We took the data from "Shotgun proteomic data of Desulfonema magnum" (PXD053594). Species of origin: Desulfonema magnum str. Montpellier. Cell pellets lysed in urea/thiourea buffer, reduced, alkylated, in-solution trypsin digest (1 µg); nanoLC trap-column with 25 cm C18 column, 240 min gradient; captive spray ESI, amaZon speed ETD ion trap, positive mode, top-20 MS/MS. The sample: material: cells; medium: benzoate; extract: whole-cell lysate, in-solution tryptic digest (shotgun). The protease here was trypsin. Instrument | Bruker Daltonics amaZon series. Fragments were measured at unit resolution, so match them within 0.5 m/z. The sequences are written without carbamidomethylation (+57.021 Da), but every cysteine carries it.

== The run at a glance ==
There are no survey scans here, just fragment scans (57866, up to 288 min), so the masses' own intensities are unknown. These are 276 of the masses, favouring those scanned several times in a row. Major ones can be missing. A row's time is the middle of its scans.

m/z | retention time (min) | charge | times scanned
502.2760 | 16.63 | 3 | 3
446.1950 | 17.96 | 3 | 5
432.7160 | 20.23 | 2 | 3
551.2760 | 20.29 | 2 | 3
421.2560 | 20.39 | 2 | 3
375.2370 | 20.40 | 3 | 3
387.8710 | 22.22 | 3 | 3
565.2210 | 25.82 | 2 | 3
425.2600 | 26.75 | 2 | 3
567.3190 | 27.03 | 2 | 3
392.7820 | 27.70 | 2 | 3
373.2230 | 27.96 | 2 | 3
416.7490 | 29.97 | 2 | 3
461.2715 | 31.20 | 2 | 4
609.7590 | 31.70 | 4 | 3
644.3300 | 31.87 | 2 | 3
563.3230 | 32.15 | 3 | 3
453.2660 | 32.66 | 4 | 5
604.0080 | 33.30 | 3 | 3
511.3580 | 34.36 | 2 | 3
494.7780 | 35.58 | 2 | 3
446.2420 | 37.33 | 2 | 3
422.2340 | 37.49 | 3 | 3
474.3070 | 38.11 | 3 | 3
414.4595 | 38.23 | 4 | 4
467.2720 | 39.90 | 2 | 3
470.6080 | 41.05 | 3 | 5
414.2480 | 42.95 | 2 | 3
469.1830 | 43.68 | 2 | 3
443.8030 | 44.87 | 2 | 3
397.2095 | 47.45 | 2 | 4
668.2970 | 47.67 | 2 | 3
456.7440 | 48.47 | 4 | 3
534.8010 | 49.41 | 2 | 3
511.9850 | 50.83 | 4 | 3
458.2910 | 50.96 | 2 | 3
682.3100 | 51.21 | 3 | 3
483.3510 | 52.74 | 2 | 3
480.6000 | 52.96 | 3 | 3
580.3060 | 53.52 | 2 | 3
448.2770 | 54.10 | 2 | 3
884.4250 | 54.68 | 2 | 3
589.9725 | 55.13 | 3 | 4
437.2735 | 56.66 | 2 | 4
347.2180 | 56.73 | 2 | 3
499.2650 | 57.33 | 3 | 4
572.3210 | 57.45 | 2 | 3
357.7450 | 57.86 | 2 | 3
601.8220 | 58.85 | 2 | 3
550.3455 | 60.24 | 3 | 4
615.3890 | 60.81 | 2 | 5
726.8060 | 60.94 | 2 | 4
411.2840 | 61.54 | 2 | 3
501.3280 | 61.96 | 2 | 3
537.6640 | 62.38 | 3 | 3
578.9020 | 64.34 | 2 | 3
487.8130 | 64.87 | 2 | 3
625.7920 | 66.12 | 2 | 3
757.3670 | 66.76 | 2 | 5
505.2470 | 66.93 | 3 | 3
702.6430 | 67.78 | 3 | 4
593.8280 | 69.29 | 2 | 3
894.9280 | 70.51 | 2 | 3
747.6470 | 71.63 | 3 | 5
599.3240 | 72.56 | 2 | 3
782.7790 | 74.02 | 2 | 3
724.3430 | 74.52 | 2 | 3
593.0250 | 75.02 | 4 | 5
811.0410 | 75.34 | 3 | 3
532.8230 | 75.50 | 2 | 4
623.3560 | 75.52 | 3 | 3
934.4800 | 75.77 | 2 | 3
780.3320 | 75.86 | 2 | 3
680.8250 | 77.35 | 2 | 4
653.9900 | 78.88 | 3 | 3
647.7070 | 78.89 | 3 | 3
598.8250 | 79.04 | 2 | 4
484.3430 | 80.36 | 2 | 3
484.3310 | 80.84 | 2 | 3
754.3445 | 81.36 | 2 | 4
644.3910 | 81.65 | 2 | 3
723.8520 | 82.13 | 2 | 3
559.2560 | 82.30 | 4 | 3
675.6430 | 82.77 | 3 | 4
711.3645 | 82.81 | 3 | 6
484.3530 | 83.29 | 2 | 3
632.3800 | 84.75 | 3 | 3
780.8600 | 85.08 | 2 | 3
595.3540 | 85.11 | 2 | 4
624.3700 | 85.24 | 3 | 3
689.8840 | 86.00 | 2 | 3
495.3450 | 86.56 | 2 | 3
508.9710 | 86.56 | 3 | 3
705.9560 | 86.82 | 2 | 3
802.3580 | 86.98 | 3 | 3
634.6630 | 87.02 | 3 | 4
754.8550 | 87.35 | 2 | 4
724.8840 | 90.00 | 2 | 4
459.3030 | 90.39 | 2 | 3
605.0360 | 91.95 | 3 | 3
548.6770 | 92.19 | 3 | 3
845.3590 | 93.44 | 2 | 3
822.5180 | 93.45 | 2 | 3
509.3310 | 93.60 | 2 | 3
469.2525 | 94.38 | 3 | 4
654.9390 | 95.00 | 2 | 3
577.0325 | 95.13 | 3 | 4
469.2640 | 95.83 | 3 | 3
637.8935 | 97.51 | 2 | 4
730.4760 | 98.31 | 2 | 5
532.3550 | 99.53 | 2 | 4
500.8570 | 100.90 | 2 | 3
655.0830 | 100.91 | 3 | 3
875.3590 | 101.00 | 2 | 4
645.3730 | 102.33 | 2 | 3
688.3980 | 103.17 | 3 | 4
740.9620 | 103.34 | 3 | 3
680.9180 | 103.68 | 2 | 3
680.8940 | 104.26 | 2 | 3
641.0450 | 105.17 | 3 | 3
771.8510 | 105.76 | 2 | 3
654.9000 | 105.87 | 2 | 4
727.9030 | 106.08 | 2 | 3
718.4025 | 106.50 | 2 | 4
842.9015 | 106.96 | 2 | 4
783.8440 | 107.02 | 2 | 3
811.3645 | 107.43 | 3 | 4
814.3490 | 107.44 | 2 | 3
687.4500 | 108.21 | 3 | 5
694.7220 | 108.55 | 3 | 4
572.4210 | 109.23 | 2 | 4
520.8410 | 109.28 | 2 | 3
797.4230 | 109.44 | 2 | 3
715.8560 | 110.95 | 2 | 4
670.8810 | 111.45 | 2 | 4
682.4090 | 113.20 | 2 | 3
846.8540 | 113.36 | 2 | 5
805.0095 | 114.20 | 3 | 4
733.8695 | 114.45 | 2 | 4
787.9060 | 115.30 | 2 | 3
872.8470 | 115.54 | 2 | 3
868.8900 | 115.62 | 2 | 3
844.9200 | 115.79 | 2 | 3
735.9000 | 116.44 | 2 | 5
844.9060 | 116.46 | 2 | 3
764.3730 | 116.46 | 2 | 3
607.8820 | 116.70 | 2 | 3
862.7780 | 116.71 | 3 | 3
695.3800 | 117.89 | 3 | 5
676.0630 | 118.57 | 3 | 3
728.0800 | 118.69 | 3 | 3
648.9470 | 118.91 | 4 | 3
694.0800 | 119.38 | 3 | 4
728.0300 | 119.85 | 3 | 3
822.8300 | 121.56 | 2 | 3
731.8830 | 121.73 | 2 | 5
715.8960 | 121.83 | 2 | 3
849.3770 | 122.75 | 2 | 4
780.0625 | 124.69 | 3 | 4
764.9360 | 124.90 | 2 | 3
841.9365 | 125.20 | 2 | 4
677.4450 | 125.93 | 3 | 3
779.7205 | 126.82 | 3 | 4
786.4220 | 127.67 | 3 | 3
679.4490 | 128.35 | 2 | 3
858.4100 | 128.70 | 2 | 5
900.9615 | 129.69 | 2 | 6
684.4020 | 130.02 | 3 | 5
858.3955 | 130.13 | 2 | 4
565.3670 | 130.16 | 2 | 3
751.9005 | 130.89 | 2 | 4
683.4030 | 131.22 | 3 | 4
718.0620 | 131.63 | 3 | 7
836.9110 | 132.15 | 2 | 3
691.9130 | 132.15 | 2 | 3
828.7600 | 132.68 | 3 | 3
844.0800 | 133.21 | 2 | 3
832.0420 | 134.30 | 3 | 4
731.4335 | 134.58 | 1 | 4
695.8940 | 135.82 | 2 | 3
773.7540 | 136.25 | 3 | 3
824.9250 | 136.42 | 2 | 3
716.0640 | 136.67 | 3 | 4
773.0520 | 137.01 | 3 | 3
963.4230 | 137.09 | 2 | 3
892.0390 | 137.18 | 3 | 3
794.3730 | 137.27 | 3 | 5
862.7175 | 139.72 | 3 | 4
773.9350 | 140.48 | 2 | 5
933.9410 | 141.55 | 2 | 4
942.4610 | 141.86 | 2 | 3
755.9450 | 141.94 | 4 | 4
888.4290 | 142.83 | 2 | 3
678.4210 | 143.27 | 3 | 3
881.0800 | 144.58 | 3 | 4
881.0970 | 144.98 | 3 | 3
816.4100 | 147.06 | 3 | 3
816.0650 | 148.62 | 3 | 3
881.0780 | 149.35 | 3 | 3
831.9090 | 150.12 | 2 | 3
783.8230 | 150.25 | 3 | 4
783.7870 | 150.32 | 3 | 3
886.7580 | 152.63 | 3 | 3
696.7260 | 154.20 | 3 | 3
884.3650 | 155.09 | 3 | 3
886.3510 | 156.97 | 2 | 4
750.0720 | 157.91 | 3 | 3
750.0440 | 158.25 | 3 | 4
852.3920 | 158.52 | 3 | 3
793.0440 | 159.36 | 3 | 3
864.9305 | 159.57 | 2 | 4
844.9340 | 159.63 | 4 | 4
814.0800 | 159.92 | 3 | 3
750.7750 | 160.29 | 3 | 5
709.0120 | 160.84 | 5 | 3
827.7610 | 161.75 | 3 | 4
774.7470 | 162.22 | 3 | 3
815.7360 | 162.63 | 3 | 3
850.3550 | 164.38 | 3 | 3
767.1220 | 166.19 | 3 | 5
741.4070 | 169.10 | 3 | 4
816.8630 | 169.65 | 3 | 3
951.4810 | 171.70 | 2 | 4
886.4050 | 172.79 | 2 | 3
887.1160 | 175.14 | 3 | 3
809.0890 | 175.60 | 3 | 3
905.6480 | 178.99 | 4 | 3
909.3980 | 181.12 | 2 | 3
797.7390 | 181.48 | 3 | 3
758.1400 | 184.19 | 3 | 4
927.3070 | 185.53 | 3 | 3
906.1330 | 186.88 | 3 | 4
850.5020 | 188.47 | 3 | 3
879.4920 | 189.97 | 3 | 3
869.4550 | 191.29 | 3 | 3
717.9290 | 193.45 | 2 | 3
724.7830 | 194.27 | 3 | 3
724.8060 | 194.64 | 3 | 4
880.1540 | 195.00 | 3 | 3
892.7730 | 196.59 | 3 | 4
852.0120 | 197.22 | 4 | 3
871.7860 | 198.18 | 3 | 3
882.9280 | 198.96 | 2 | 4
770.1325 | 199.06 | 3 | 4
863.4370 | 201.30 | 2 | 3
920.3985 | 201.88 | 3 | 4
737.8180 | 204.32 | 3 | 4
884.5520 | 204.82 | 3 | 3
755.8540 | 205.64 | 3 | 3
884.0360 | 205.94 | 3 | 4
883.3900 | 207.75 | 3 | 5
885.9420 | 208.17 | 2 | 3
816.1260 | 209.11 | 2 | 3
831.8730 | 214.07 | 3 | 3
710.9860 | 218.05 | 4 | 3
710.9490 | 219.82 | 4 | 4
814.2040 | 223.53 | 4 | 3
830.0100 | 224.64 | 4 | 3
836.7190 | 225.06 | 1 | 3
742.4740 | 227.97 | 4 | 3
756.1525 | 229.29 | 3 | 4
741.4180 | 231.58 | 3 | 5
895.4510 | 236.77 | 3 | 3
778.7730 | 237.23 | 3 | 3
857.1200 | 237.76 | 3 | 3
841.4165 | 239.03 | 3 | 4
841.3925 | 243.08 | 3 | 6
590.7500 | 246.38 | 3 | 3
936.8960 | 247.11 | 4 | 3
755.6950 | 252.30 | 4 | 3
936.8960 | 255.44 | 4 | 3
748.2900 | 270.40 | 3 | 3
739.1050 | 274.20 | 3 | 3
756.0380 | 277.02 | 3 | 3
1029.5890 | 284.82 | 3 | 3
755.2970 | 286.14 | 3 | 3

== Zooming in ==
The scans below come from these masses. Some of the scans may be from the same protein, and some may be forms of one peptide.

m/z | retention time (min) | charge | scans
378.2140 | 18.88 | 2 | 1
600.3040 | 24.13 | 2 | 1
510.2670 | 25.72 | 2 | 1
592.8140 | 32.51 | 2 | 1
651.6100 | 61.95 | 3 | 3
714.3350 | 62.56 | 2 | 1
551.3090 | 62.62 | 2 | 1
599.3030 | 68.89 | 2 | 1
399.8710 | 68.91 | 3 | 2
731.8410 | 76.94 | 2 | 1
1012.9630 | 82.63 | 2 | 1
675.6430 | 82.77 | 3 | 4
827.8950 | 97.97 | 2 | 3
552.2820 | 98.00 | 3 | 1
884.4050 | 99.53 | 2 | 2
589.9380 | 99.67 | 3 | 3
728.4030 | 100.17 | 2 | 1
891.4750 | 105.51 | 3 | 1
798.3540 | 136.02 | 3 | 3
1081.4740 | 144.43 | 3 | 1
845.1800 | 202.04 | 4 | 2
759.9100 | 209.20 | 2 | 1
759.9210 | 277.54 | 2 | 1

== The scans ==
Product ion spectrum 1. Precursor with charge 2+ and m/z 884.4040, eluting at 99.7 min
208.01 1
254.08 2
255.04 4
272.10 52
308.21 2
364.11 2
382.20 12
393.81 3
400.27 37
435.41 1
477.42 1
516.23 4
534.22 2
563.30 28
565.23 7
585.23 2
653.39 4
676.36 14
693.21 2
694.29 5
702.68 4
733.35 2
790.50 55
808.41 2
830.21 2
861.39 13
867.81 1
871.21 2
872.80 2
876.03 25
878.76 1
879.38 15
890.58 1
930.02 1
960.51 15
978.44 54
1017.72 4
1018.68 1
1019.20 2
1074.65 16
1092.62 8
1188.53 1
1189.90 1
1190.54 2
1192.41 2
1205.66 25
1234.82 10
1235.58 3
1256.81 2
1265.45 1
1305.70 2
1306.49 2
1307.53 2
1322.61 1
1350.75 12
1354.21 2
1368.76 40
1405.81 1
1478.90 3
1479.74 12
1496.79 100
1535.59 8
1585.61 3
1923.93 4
Fragment ions: {"y2-NH3": 255.04, "y2": 272.10, "b3": 364.11, "y3-H2O": 382.20, "y3": 400.27, "b5-H2O": 516.23, "b5": 534.22, "y4": 563.30, "y12++": 653.39, "y5 or b6-H2O": 676.36, "b6": 694.29, "b7-H2O": 733.35, "y6": 790.50, "b8": 808.41, "b9-H2O": 861.39, "b9": 879.38, "y8": 960.51, "b10": 978.44, "y9": 1017.72, "y9 13C": 1018.68, "y10": 1074.65, "b11": 1092.62, "b12": 1205.66, "y11": 1234.82, "y12": 1305.70, "b13-H2O": 1350.75, "b13": 1368.76, "b14-H2O": 1478.90, "b14-NH3": 1479.74, "b14": 1496.79, "y14": 1535.59}
Match: TMMVACGGAVNIYQPR - very strong, 99%

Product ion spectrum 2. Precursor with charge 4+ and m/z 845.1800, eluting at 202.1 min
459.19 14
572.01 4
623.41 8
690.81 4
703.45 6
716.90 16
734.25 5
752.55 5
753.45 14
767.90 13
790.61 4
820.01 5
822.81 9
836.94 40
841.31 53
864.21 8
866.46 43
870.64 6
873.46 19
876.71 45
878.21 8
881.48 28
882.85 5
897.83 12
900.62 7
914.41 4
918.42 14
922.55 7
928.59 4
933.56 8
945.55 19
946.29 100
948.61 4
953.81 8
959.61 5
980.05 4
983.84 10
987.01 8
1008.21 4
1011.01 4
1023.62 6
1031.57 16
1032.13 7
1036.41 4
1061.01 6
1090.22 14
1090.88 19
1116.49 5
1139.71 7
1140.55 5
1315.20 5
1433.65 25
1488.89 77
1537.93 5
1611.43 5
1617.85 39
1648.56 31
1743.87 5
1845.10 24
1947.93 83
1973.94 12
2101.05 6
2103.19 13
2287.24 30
Fragment ions: {"b13++": 703.45, "b6": 752.55, "b14++": 767.90, "y15++": 866.46, "y7": 900.62, "y16++": 922.55, "b17++": 945.55, "y17++": 987.01, "b21-H2O++": 1116.49, "y13": 1488.89, "y29++": 1611.43, "y14": 1617.85, "b16-NH3": 1743.87, "y19": 2101.05, "y21": 2287.24}
Match: RADYFVPELGEGAEILEGSTDEVIEELIKR - strong, 90%

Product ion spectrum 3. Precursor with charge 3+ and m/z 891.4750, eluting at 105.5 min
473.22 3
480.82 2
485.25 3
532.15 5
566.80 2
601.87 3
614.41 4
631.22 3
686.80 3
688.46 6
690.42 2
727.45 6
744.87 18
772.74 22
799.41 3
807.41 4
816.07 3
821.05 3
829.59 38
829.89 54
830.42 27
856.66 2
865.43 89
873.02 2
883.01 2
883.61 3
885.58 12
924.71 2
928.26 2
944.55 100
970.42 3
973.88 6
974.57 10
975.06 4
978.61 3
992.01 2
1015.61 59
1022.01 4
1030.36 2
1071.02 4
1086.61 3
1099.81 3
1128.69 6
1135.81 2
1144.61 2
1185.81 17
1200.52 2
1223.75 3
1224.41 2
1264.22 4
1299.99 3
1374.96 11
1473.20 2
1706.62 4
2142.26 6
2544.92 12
Fragment ions: {"b5": 485.25, "b12++": 601.87, "b15++": 744.87, "b16++": 772.74, "y26+++": 816.07, "b17++": 829.89, "b18++": 865.43, "p-H2O+++": 885.58, "y10": 944.55, "y21++": 973.88, "y11": 1015.61, "y22++": 1030.36, "b22++": 1071.02, "b23++": 1099.81, "y12": 1128.69, "y13 or b12-NH3": 1185.81, "b14": 1374.96}
Match: KVASVEIPVHAAGDLGIAPESVGEAGAK - very strong, 99%

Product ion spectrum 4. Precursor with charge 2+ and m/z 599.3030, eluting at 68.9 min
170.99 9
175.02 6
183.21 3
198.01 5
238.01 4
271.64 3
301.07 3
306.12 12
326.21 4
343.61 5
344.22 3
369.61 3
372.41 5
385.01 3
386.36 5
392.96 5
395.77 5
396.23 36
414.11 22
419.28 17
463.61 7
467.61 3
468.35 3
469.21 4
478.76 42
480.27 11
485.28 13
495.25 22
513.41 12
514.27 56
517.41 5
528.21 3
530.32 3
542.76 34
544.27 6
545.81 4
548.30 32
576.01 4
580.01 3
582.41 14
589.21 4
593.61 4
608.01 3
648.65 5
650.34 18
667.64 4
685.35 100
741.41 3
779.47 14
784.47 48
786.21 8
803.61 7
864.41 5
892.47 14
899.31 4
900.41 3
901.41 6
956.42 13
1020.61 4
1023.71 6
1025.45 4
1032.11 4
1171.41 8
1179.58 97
Fragment ions: {"b2": 170.99, "y1": 175.02, "y2": 306.12, "b5-H2O": 396.23, "b5": 414.11, "y3": 419.28, "y8++": 478.76, "a6": 485.28, "b6-H2O": 495.25, "b6": 513.41, "y9++": 514.27, "y4-H2O": 530.32, "y10++": 542.76, "y4": 548.30, "b7": 650.34, "y5": 685.35, "b8": 779.47, "y6": 784.47, "b9": 892.47, "y8": 956.42}
Match: LGAGDVHELMR - very strong, 99%

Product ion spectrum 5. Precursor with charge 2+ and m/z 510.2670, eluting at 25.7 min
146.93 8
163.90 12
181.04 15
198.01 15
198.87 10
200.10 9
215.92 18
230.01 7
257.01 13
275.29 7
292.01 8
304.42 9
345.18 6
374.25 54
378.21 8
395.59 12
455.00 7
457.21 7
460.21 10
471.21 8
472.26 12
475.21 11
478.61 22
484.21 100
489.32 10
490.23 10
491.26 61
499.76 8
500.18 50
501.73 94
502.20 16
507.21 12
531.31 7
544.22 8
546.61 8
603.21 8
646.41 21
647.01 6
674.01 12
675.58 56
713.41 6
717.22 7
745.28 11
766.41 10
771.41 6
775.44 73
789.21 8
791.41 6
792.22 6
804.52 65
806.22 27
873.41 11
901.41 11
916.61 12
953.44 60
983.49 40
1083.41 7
Fragment ions: {"b2-H2O": 198.01, "y2": 275.29, "b3": 345.18, "y3": 374.25, "y4-NH3": 472.26, "y4": 489.32, "p-H2O++": 501.73, "b4": 531.31, "b5": 646.41, "y5": 675.58, "b6": 745.28, "y6": 804.52, "b7": 873.41}
Match: SQEWDVKK - very strong, 99%

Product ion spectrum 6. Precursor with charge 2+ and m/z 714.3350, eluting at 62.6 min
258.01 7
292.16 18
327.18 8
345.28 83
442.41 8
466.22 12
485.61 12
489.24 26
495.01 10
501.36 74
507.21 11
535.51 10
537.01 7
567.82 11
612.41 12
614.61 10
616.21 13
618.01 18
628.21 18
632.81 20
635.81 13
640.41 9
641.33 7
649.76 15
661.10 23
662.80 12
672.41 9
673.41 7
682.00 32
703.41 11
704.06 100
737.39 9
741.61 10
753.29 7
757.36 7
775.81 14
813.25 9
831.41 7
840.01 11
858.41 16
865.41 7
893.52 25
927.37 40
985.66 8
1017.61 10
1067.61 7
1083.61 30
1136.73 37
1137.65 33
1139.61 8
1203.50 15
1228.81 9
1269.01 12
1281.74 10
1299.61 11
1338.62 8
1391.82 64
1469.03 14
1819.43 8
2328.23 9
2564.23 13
Fragment ions: {"b2": 292.16, "y3-H2O": 327.18, "y3": 345.28, "y5": 501.36, "a4": 507.21, "b4": 535.51, "y6": 616.21, "y8": 893.52, "b7": 927.37, "b9": 1083.61, "y10": 1136.73, "y10 13C": 1137.65, "b11": 1281.74}
Match: YKGWNYDGVPTK - very strong, 99%

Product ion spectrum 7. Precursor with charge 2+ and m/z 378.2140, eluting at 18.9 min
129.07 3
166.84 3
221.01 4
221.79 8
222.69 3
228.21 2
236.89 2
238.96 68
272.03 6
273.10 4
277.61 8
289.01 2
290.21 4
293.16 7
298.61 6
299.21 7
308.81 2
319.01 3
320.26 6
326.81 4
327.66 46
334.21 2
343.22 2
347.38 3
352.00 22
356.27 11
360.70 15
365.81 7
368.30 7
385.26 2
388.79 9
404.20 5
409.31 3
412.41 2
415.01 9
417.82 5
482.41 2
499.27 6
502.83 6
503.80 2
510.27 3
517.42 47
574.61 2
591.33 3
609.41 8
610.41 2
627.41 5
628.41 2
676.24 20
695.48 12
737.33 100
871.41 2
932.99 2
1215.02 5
Fragment ions: {"y1-H2O": 129.07, "b2-H2O": 221.01, "b2": 238.96, "y6++": 327.66, "b3-H2O": 334.21, "y3": 347.38, "b3": 352.00, "y4": 404.20, "b4": 409.31, "y5-H2O": 499.27, "b5": 510.27, "y5": 517.42, "b6-H2O": 591.33, "b6": 609.41, "b6 13C": 610.41}
Match: THLGTVK - very strong, 99%

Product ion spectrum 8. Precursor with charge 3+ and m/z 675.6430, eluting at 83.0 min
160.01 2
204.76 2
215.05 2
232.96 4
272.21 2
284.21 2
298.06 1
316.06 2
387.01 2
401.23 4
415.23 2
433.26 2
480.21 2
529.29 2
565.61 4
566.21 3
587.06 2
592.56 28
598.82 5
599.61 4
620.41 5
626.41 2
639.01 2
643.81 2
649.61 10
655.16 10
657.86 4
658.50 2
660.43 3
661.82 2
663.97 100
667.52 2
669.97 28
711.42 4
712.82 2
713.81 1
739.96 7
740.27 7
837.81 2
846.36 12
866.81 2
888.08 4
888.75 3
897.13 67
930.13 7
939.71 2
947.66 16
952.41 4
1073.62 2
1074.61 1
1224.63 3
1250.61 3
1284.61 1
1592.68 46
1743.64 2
Fragment ions: {"b2": 232.96, "b3-H2O": 316.06, "y8++": 401.23, "y18-H2O+++": 592.56, "y13++": 655.16, "p-H2O+++": 669.97, "y14++": 711.42, "y15++": 740.27, "y17++ or b8-H2O": 846.36, "y18-H2O++": 888.08, "y18++": 897.13, "b19++": 939.71, "y19++": 947.66, "b12": 1224.63, "y16": 1592.68}
Match: MTTVNGLFTSGDGVGCSGHK - very strong, 99%

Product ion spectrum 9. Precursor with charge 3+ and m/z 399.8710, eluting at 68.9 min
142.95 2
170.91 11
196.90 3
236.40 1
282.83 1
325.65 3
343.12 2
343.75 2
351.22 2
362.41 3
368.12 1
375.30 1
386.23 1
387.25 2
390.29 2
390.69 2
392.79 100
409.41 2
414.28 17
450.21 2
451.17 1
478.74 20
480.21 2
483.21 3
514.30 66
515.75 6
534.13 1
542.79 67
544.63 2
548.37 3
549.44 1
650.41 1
Same neutral mass as scan 4, at another charge and at about the same time. The peaks in common include scan 4's b2, b5, y4, y8++, y9++ and y10++.
Fragment ions: {"b2": 170.91, "b7++": 325.65, "y10+++": 362.41, "b8++": 390.29, "y6++": 392.79, "b5": 414.28, "y7++": 450.21, "y8++": 478.74, "y9++": 514.30, "y10++": 542.79, "y4": 548.37, "y4 13C": 549.44}
Match: LGAGDVHELMR - very strong, 99%

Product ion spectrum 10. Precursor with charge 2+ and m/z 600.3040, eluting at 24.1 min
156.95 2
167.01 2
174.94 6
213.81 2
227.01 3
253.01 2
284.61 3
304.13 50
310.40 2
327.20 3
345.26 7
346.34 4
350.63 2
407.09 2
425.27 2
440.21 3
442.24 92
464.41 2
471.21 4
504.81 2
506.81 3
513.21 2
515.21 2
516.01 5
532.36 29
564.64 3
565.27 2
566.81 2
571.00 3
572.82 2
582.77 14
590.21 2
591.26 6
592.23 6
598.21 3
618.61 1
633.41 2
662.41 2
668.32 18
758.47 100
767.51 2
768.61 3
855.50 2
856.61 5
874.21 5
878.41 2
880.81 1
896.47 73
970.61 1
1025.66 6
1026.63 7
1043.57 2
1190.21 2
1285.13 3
Fragment ions: {"y2": 304.13, "b3": 327.20, "b4": 442.24, "y4": 532.36, "p-H2O++": 591.26, "b6": 668.32, "y6": 758.47, "b7": 767.51, "y7-H2O": 855.50, "b8-H2O": 878.41, "b8": 896.47, "b9": 1025.66}
Match: AVRDPEVEER - very strong, 99%

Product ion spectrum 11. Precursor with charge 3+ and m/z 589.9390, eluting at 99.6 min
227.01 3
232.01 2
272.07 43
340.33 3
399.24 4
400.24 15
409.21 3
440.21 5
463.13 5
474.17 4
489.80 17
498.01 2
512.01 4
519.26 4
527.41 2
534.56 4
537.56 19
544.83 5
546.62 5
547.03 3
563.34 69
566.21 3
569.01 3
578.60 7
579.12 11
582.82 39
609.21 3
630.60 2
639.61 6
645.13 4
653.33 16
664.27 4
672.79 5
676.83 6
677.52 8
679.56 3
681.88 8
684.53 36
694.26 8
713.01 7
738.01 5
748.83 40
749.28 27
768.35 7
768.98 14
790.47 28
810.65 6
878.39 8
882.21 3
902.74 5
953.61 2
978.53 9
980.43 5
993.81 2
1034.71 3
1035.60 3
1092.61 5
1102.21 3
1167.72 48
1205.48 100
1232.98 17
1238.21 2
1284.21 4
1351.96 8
Same neutral mass as scan 1, in a different charge state and at about the same time. Recurring here: that scan's b10, b11, b12, y2, y3, y4, y6 and y12++.
Fragment ions: {"y2": 272.07, "y3": 400.24, "b9++": 440.21, "b4": 463.13, "b10++": 489.80, "y10++ or b11-H2O++": 537.56, "y4": 563.34, "y12++": 653.33, "b13++": 684.53, "b6": 694.26, "b14++": 748.83, "y14++": 768.35, "y6": 790.47, "b10": 978.53, "b11": 1092.61, "b12": 1205.48}
Match: TMMVACGGAVNIYQPR - very strong, 99%

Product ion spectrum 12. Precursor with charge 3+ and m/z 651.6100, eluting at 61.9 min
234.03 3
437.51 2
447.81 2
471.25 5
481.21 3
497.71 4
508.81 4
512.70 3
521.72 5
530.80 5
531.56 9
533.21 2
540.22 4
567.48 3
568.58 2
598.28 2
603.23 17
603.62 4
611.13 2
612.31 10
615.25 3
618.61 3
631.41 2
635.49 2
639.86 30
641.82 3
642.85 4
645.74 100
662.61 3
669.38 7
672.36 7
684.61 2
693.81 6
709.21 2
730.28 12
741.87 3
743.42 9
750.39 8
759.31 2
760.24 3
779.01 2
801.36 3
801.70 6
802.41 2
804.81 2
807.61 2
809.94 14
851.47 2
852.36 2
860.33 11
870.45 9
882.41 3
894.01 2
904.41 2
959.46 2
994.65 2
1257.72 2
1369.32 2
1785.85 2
Fragment ions: {"y2": 234.03, "b10-H2O++": 471.25, "y8++": 497.71, "b11-H2O++": 521.72, "b11++": 530.80, "y5": 567.48, "b12-H2O++ or y11-H2O++": 603.23, "y11++ or b12++": 612.31, "p-H2O+++": 645.74, "b13++": 693.81, "y6 or b7": 730.28, "b14-H2O++": 750.39, "b15++": 809.94, "b16++": 860.33, "b9-H2O": 870.45, "b10": 959.46}
Match: ATHEYGAGTATYYMTTSK - very strong, 99%

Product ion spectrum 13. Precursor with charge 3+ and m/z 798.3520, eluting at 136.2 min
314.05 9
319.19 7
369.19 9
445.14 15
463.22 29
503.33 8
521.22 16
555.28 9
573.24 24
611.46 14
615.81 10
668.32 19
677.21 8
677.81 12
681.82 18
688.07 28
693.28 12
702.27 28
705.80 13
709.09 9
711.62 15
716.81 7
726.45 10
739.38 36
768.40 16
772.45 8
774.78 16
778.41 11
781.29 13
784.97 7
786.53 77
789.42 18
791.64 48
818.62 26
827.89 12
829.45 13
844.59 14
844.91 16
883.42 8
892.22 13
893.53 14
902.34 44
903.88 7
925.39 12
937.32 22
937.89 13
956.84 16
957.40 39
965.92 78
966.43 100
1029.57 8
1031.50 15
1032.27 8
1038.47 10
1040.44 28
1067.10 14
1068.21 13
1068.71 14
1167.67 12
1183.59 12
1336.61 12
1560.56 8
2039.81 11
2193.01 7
Fragment ions: {"b3-H2O": 314.05, "y3": 319.19, "b4-H2O or y5-H2O": 445.14, "y5 or b4": 463.22, "b5-NH3": 503.33, "b11-H2O++": 555.28, "b6-H2O": 573.24, "b13-H2O++": 668.32, "b13++": 677.81, "y13++": 702.27, "y7": 739.38, "y15-H2O++": 778.41, "b16++": 827.89, "y16++": 844.59, "y17++": 902.34, "y9": 925.39, "y18++": 937.32, "y19++ or b18++": 965.92, "y20++": 1031.50, "y10": 1040.44, "y21++": 1067.10}
Match: EMAMGADNGIHLLDDAFEGSDGK - very strong, 99%

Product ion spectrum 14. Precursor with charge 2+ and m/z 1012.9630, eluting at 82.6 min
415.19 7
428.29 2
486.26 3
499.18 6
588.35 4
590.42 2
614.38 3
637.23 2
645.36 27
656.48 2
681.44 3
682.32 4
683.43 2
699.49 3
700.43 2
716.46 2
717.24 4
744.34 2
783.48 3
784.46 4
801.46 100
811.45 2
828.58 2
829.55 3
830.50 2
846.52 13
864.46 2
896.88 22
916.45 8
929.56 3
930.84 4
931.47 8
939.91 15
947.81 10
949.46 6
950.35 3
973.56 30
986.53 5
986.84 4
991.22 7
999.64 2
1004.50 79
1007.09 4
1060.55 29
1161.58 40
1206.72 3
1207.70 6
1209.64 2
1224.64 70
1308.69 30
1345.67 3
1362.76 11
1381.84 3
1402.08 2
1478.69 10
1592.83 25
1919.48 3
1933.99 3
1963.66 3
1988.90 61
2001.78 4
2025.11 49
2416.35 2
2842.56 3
Same neutral mass as scan 8, at another charge and at about the same time. The peaks in common include that scan's b12, b19++, y16, y18++ and y19++.
Fragment ions: {"b4-H2O": 415.19, "y4": 428.29, "y5": 588.35, "y6": 645.36, "b7-H2O": 699.49, "y7": 744.34, "y8-H2O": 783.48, "y8-NH3": 784.46, "y8": 801.46, "b8-H2O": 846.52, "b8": 864.46, "y18++": 896.88, "y9": 916.45, "b19++": 939.91, "y19++": 947.81, "y10": 973.56, "y11": 1060.55, "y12": 1161.58, "b12-H2O": 1206.72, "b12-NH3": 1207.70, "b12": 1224.64, "y13": 1308.69, "b14-H2O": 1362.76, "y15": 1478.69, "y16": 1592.83}
Match: MTTVNGLFTSGDGVGCSGHK - very strong, 99%

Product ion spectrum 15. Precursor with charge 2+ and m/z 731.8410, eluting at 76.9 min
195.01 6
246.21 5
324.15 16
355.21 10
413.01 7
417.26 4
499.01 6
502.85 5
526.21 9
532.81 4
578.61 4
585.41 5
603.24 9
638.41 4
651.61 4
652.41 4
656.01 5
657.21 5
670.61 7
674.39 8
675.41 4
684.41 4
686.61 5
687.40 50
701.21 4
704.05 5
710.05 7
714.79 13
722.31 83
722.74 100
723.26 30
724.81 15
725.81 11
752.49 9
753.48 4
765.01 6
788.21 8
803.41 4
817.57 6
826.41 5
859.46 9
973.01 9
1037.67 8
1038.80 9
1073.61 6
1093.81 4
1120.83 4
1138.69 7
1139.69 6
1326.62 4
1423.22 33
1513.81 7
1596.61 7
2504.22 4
Fragment ions: {"y2": 246.21, "b2": 324.15, "y4": 417.26, "a4": 526.21, "y5-H2O": 585.41, "y5": 603.24, "y11++": 638.41, "y6-NH3": 657.21, "y6": 674.39, "y6 13C": 675.41, "p-H2O++": 722.74, "b6": 788.21, "y7-H2O": 803.41, "b7": 859.46, "y9": 1037.67, "y10": 1138.69, "y10 13C": 1139.69}
Match: WHTESFAWGNAR with an M+1 precursor - very strong, 99%

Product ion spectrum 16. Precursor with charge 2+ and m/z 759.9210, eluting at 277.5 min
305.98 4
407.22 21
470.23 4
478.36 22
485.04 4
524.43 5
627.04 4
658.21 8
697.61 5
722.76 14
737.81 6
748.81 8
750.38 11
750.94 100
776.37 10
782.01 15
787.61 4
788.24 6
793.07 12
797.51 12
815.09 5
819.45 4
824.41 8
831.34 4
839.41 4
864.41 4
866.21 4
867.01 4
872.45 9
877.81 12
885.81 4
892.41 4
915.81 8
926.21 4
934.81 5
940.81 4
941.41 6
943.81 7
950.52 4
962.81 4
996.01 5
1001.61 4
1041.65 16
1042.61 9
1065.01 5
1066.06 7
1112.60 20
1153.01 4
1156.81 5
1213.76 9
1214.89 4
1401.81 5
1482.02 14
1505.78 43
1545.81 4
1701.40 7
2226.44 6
Fragment ions: {"y3": 407.22, "b4": 470.23, "y4": 478.36, "p-H2O++": 750.94, "b7-H2O": 797.51, "y7": 819.45, "y8": 950.52, "b9": 1041.65, "b9 13C": 1042.61, "b10": 1112.60, "b11": 1213.76, "b11 13C": 1214.89}
Match: NLEIVMDLLATMR - very strong, 98%

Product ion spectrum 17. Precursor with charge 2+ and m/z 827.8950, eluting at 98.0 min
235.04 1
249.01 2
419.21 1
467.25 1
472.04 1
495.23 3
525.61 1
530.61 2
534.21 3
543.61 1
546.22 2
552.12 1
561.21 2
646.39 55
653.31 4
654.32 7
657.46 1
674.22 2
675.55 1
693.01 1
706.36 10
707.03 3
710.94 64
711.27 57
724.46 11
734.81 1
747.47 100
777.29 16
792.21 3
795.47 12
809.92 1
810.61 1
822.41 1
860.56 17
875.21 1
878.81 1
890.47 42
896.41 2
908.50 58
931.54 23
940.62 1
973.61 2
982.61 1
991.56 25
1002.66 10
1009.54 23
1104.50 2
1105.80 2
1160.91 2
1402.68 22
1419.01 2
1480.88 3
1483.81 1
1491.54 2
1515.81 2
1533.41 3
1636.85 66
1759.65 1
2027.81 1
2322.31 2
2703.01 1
Fragment ions: {"b4": 495.23, "b5-H2O": 534.21, "y5": 646.39, "b6": 653.31, "b7-H2O": 706.36, "y13++": 710.94, "b7": 724.46, "y6": 747.47, "b8-H2O": 777.29, "b8": 795.47, "y7": 860.56, "b9-H2O": 890.47, "b9": 908.50, "y8": 931.54, "b10-H2O": 991.56, "y9": 1002.66, "b10": 1009.54, "y13-H2O": 1402.68, "b14": 1480.88}
Match: YAPYGTAAITPTCLR - very strong, 99%

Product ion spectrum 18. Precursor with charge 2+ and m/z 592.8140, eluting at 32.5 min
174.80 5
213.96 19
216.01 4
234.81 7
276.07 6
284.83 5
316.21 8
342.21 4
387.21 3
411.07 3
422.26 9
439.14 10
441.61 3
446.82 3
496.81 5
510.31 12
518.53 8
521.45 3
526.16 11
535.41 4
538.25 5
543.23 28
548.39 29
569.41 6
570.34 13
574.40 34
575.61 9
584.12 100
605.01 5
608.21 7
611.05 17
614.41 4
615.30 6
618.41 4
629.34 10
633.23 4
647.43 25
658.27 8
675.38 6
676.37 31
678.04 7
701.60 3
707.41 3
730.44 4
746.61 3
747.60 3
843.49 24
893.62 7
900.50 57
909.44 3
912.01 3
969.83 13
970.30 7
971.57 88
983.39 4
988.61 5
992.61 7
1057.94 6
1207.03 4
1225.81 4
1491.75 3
Fragment ions: {"b2": 213.96, "y2": 276.07, "b4": 342.21, "y3 or b5": 439.14, "y4": 510.31, "b6-NH3": 521.45, "b6": 538.25, "y10++": 543.23, "p-H2O++": 584.12, "y5-H2O": 629.34, "y5": 647.43, "b7-NH3": 658.27, "b7": 675.38, "y7": 843.49, "y8": 900.50, "b9": 909.44, "y9": 971.57, "b10-H2O": 992.61}
Match: VNAGPVHAYTR - very strong, 99%

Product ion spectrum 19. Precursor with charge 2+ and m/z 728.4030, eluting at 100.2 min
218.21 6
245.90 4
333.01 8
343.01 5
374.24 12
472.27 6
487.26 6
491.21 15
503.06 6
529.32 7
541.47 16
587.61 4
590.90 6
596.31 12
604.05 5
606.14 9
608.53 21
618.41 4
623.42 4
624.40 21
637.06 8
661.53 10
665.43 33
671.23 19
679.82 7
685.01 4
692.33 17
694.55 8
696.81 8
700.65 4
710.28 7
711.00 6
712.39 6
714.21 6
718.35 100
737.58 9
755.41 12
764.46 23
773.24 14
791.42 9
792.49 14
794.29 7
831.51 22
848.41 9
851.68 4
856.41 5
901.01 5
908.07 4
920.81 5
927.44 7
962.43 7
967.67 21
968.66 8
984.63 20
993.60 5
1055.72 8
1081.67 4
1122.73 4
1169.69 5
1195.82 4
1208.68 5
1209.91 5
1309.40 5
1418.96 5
Fragment ions: {"b3": 374.24, "b4": 487.26, "y5": 491.21, "y11++": 541.47, "a5": 596.31, "y12++ or b5-H2O": 606.14, "b5": 624.40, "y7": 661.53, "y8": 718.35, "b6": 737.58, "y9": 831.51, "b8": 851.68, "a10": 993.60, "y11": 1081.67, "b11": 1122.73}
Match: LMELHLGGLGTSVK with an M+1 precursor - very strong, 99%

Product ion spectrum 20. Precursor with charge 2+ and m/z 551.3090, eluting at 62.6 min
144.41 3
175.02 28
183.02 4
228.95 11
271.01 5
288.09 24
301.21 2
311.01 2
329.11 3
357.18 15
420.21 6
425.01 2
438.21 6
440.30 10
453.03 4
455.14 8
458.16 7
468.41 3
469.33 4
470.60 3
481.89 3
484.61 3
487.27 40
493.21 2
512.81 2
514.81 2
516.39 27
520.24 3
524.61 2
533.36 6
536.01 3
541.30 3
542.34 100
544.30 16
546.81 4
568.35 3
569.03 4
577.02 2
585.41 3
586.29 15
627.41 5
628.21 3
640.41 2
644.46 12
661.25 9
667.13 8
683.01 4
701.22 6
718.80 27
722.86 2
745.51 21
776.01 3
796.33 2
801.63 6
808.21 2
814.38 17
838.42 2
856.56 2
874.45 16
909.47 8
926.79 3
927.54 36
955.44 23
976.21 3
Fragment ions: {"y1": 175.02, "y2": 288.09, "a4": 329.11, "b4": 357.18, "b5-H2O": 440.30, "b5": 458.16, "y8++": 487.27, "y4": 516.39, "p-H2O++": 542.34, "b6-H2O": 568.35, "b6": 586.29, "y5-NH3": 627.41, "y5": 644.46, "b7": 701.22, "y6": 745.51, "b8-H2O": 796.33, "b8": 814.38, "y7-H2O": 856.56, "y7": 874.45, "b9-H2O": 909.47, "b9": 927.54, "y8-H2O": 955.44}
Match: GAVETQDLIR - very strong, 98%

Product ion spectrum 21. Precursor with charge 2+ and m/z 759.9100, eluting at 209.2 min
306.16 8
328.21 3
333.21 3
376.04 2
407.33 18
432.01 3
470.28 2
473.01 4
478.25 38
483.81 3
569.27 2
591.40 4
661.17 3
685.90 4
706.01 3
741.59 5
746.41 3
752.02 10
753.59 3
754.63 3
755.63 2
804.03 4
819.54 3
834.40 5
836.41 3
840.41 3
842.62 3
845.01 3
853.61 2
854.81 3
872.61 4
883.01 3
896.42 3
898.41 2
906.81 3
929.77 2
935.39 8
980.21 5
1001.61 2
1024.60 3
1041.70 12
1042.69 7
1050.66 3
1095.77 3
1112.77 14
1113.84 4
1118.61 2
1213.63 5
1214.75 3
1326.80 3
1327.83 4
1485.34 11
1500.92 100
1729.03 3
Same precursor as scan 16, but 68 min earlier. The peaks in common include scan 16's b4, b9, b10, b11, y3, y4 and y7.
Fragment ions: {"y2": 306.16, "y3": 407.33, "b4": 470.28, "y4": 478.25, "b5": 569.27, "y5": 591.40, "y7": 819.54, "b9-NH3": 1024.60, "b9": 1041.70, "b9 13C": 1042.69, "b10-NH3": 1095.77, "b10": 1112.77, "b10 13C": 1113.84, "b11": 1213.63, "b11 13C": 1214.75, "b12-H2O": 1326.80, "b12-NH3": 1327.83}
Match: NLEIVMDLLATMR - very strong, 99%

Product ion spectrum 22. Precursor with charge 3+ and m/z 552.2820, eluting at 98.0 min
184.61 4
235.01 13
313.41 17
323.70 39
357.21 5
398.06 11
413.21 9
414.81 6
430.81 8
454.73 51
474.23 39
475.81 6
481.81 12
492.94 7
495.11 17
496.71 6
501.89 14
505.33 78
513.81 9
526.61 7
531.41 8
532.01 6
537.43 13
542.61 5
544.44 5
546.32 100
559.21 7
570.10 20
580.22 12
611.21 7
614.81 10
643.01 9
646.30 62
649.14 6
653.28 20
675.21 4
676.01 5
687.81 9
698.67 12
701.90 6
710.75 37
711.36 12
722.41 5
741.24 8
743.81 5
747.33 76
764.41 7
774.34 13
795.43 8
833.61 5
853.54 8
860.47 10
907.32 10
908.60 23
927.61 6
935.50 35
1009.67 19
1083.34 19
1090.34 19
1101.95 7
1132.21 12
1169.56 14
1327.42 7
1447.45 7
Same neutral mass as scan 17, at another charge and at about the same time. Recurring here: that scan's b6, b8, b9, b10, y5, y6, y7 and y13++.
Fragment ions: {"b2": 235.01, "y5++": 323.70, "b8++": 398.06, "y7++": 430.81, "b9++": 454.73, "y9-H2O++": 492.94, "b4": 495.11, "y9++": 501.89, "b10++": 505.33, "p-H2O+++": 546.32, "y5": 646.30, "b6": 653.28, "b13-H2O++": 675.21, "y13-H2O++": 701.90, "y13++": 710.75, "y6": 747.33, "b8": 795.43, "y7": 860.47, "b9": 908.60, "b10": 1009.67}
Match: YAPYGTAAITPTCLR - strong, 90%

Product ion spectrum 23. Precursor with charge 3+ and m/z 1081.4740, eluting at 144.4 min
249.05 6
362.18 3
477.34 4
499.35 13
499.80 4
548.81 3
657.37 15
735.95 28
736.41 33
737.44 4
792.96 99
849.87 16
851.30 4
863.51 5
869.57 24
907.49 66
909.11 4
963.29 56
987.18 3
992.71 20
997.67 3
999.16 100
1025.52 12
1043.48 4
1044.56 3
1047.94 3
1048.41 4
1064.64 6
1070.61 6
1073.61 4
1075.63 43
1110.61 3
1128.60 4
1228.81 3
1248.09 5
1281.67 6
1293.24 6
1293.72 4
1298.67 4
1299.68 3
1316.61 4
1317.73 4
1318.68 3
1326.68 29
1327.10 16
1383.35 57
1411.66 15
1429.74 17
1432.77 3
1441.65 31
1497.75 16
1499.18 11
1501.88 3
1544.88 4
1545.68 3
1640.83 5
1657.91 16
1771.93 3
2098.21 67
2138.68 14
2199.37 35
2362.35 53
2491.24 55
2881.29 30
Fragment ions: {"b3": 362.18, "b4": 477.34, "y8++": 499.35, "y9++": 548.81, "y5": 657.37, "y12++": 736.41, "y13++": 792.96, "y14++": 849.87, "b7-NH3": 863.51, "y7": 869.57, "y15++": 907.49, "b17++": 992.71, "y8": 997.67, "y25+++": 999.16, "b8-H2O": 1025.52, "b8": 1043.48, "y26+++": 1047.94, "p-H2O+++": 1075.63, "b22++": 1293.72, "b11-H2O": 1298.67, "b11": 1316.61, "y22-H2O++": 1317.73, "y22++": 1326.68, "y23++": 1383.35, "b12-H2O": 1411.66, "b12": 1429.74, "y25++": 1497.75, "b13": 1544.88, "b13 13C": 1545.68, "b14-NH3": 1640.83, "b14": 1657.91, "b15": 1771.93, "y24": 2881.29}
Match: TFLDNCEYTTAIDINPN[Deamidated]YVKPDGMMYR - weak, 55%; alternatively TFLDNCEYTTAIDIN[Deamidated]PNYVKPDGMMYR - very weak, 30%; alternatively something else - very weak, 15%

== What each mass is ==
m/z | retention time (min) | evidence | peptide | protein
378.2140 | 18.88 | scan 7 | THLGTVK | bamB
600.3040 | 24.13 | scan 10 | AVRDPEVEER | aprA
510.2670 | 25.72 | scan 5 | SQEWDVKK | aprA
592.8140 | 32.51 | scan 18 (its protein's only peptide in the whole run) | VNAGPVHAYTR | aroB1 (rests on one peptide)
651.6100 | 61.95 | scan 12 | ATHEYGAGTATYYMTTSK | aprA
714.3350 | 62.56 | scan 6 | YKGWNYDGVPTK | bamB
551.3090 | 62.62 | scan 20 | GAVETQDLIR | bamB
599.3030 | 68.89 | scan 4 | LGAGDVHELMR | aprA
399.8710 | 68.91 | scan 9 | LGAGDVHELMR | aprA
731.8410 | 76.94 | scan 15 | WHTESFAWGNAR with an M+1 precursor | bamB
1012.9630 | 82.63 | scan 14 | MTTVNGLFTSGDGVGCSGHK | aprA
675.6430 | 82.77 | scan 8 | MTTVNGLFTSGDGVGCSGHK | aprA
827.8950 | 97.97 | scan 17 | YAPYGTAAITPTCLR | aprA
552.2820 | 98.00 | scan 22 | YAPYGTAAITPTCLR | aprA
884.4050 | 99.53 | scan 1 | TMMVACGGAVNIYQPR | aprA
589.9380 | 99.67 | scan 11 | TMMVACGGAVNIYQPR | aprA
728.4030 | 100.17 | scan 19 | LMELHLGGLGTSVK with an M+1 precursor | bamB
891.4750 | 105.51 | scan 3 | KVASVEIPVHAAGDLGIAPESVGEAGAK | Electron transfer flavoprotein subunit beta (A0A975BGM3)
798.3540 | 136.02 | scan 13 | EMAMGADNGIHLLDDAFEGSDGK | Electron transfer flavoprotein subunit beta (A0A975BGM3)
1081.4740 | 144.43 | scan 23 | TFLDNCEYTTAIDINPN[Deamidated]YVKPDGMMYR (site uncertain) | aprA
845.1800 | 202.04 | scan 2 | RADYFVPELGEGAEILEGSTDEVIEELIKR | Electron transfer flavoprotein subunit beta (A0A975BGM3)
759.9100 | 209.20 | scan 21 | NLEIVMDLLATMR | aprA
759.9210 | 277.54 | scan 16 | NLEIVMDLLATMR | aprA

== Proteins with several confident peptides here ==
- Scans 1, 4, 5, 8, 9, 10, 11, 12, 14, 16, 17, 21, 22 and 23: 9 peptides of Adenylylsulfate reductase, subunit alpha (aprA, A0A975BU68). These scans cover residues 13-22, 221-236, 317-331, 446-465, 512-538, 542-572, 578-588 and 643-650 of its 660 residues.
- Scans 2, 3 and 13: 3 peptides of Electron transfer flavoprotein subunit beta (dnm_006990, A0A975BGM3). These scans cover residues 75-97, 196-223 and 226-255 of its 263 residues.
- Scans 6, 7, 15, 19 and 20: 5 peptides of Tungsten-containing aldehyde:ferredoxin oxidoreductase (bamB, A0A975BT57). These scans cover residues 28-41, 142-151, 259-270, 288-294 and 619-630 of its 656 residues.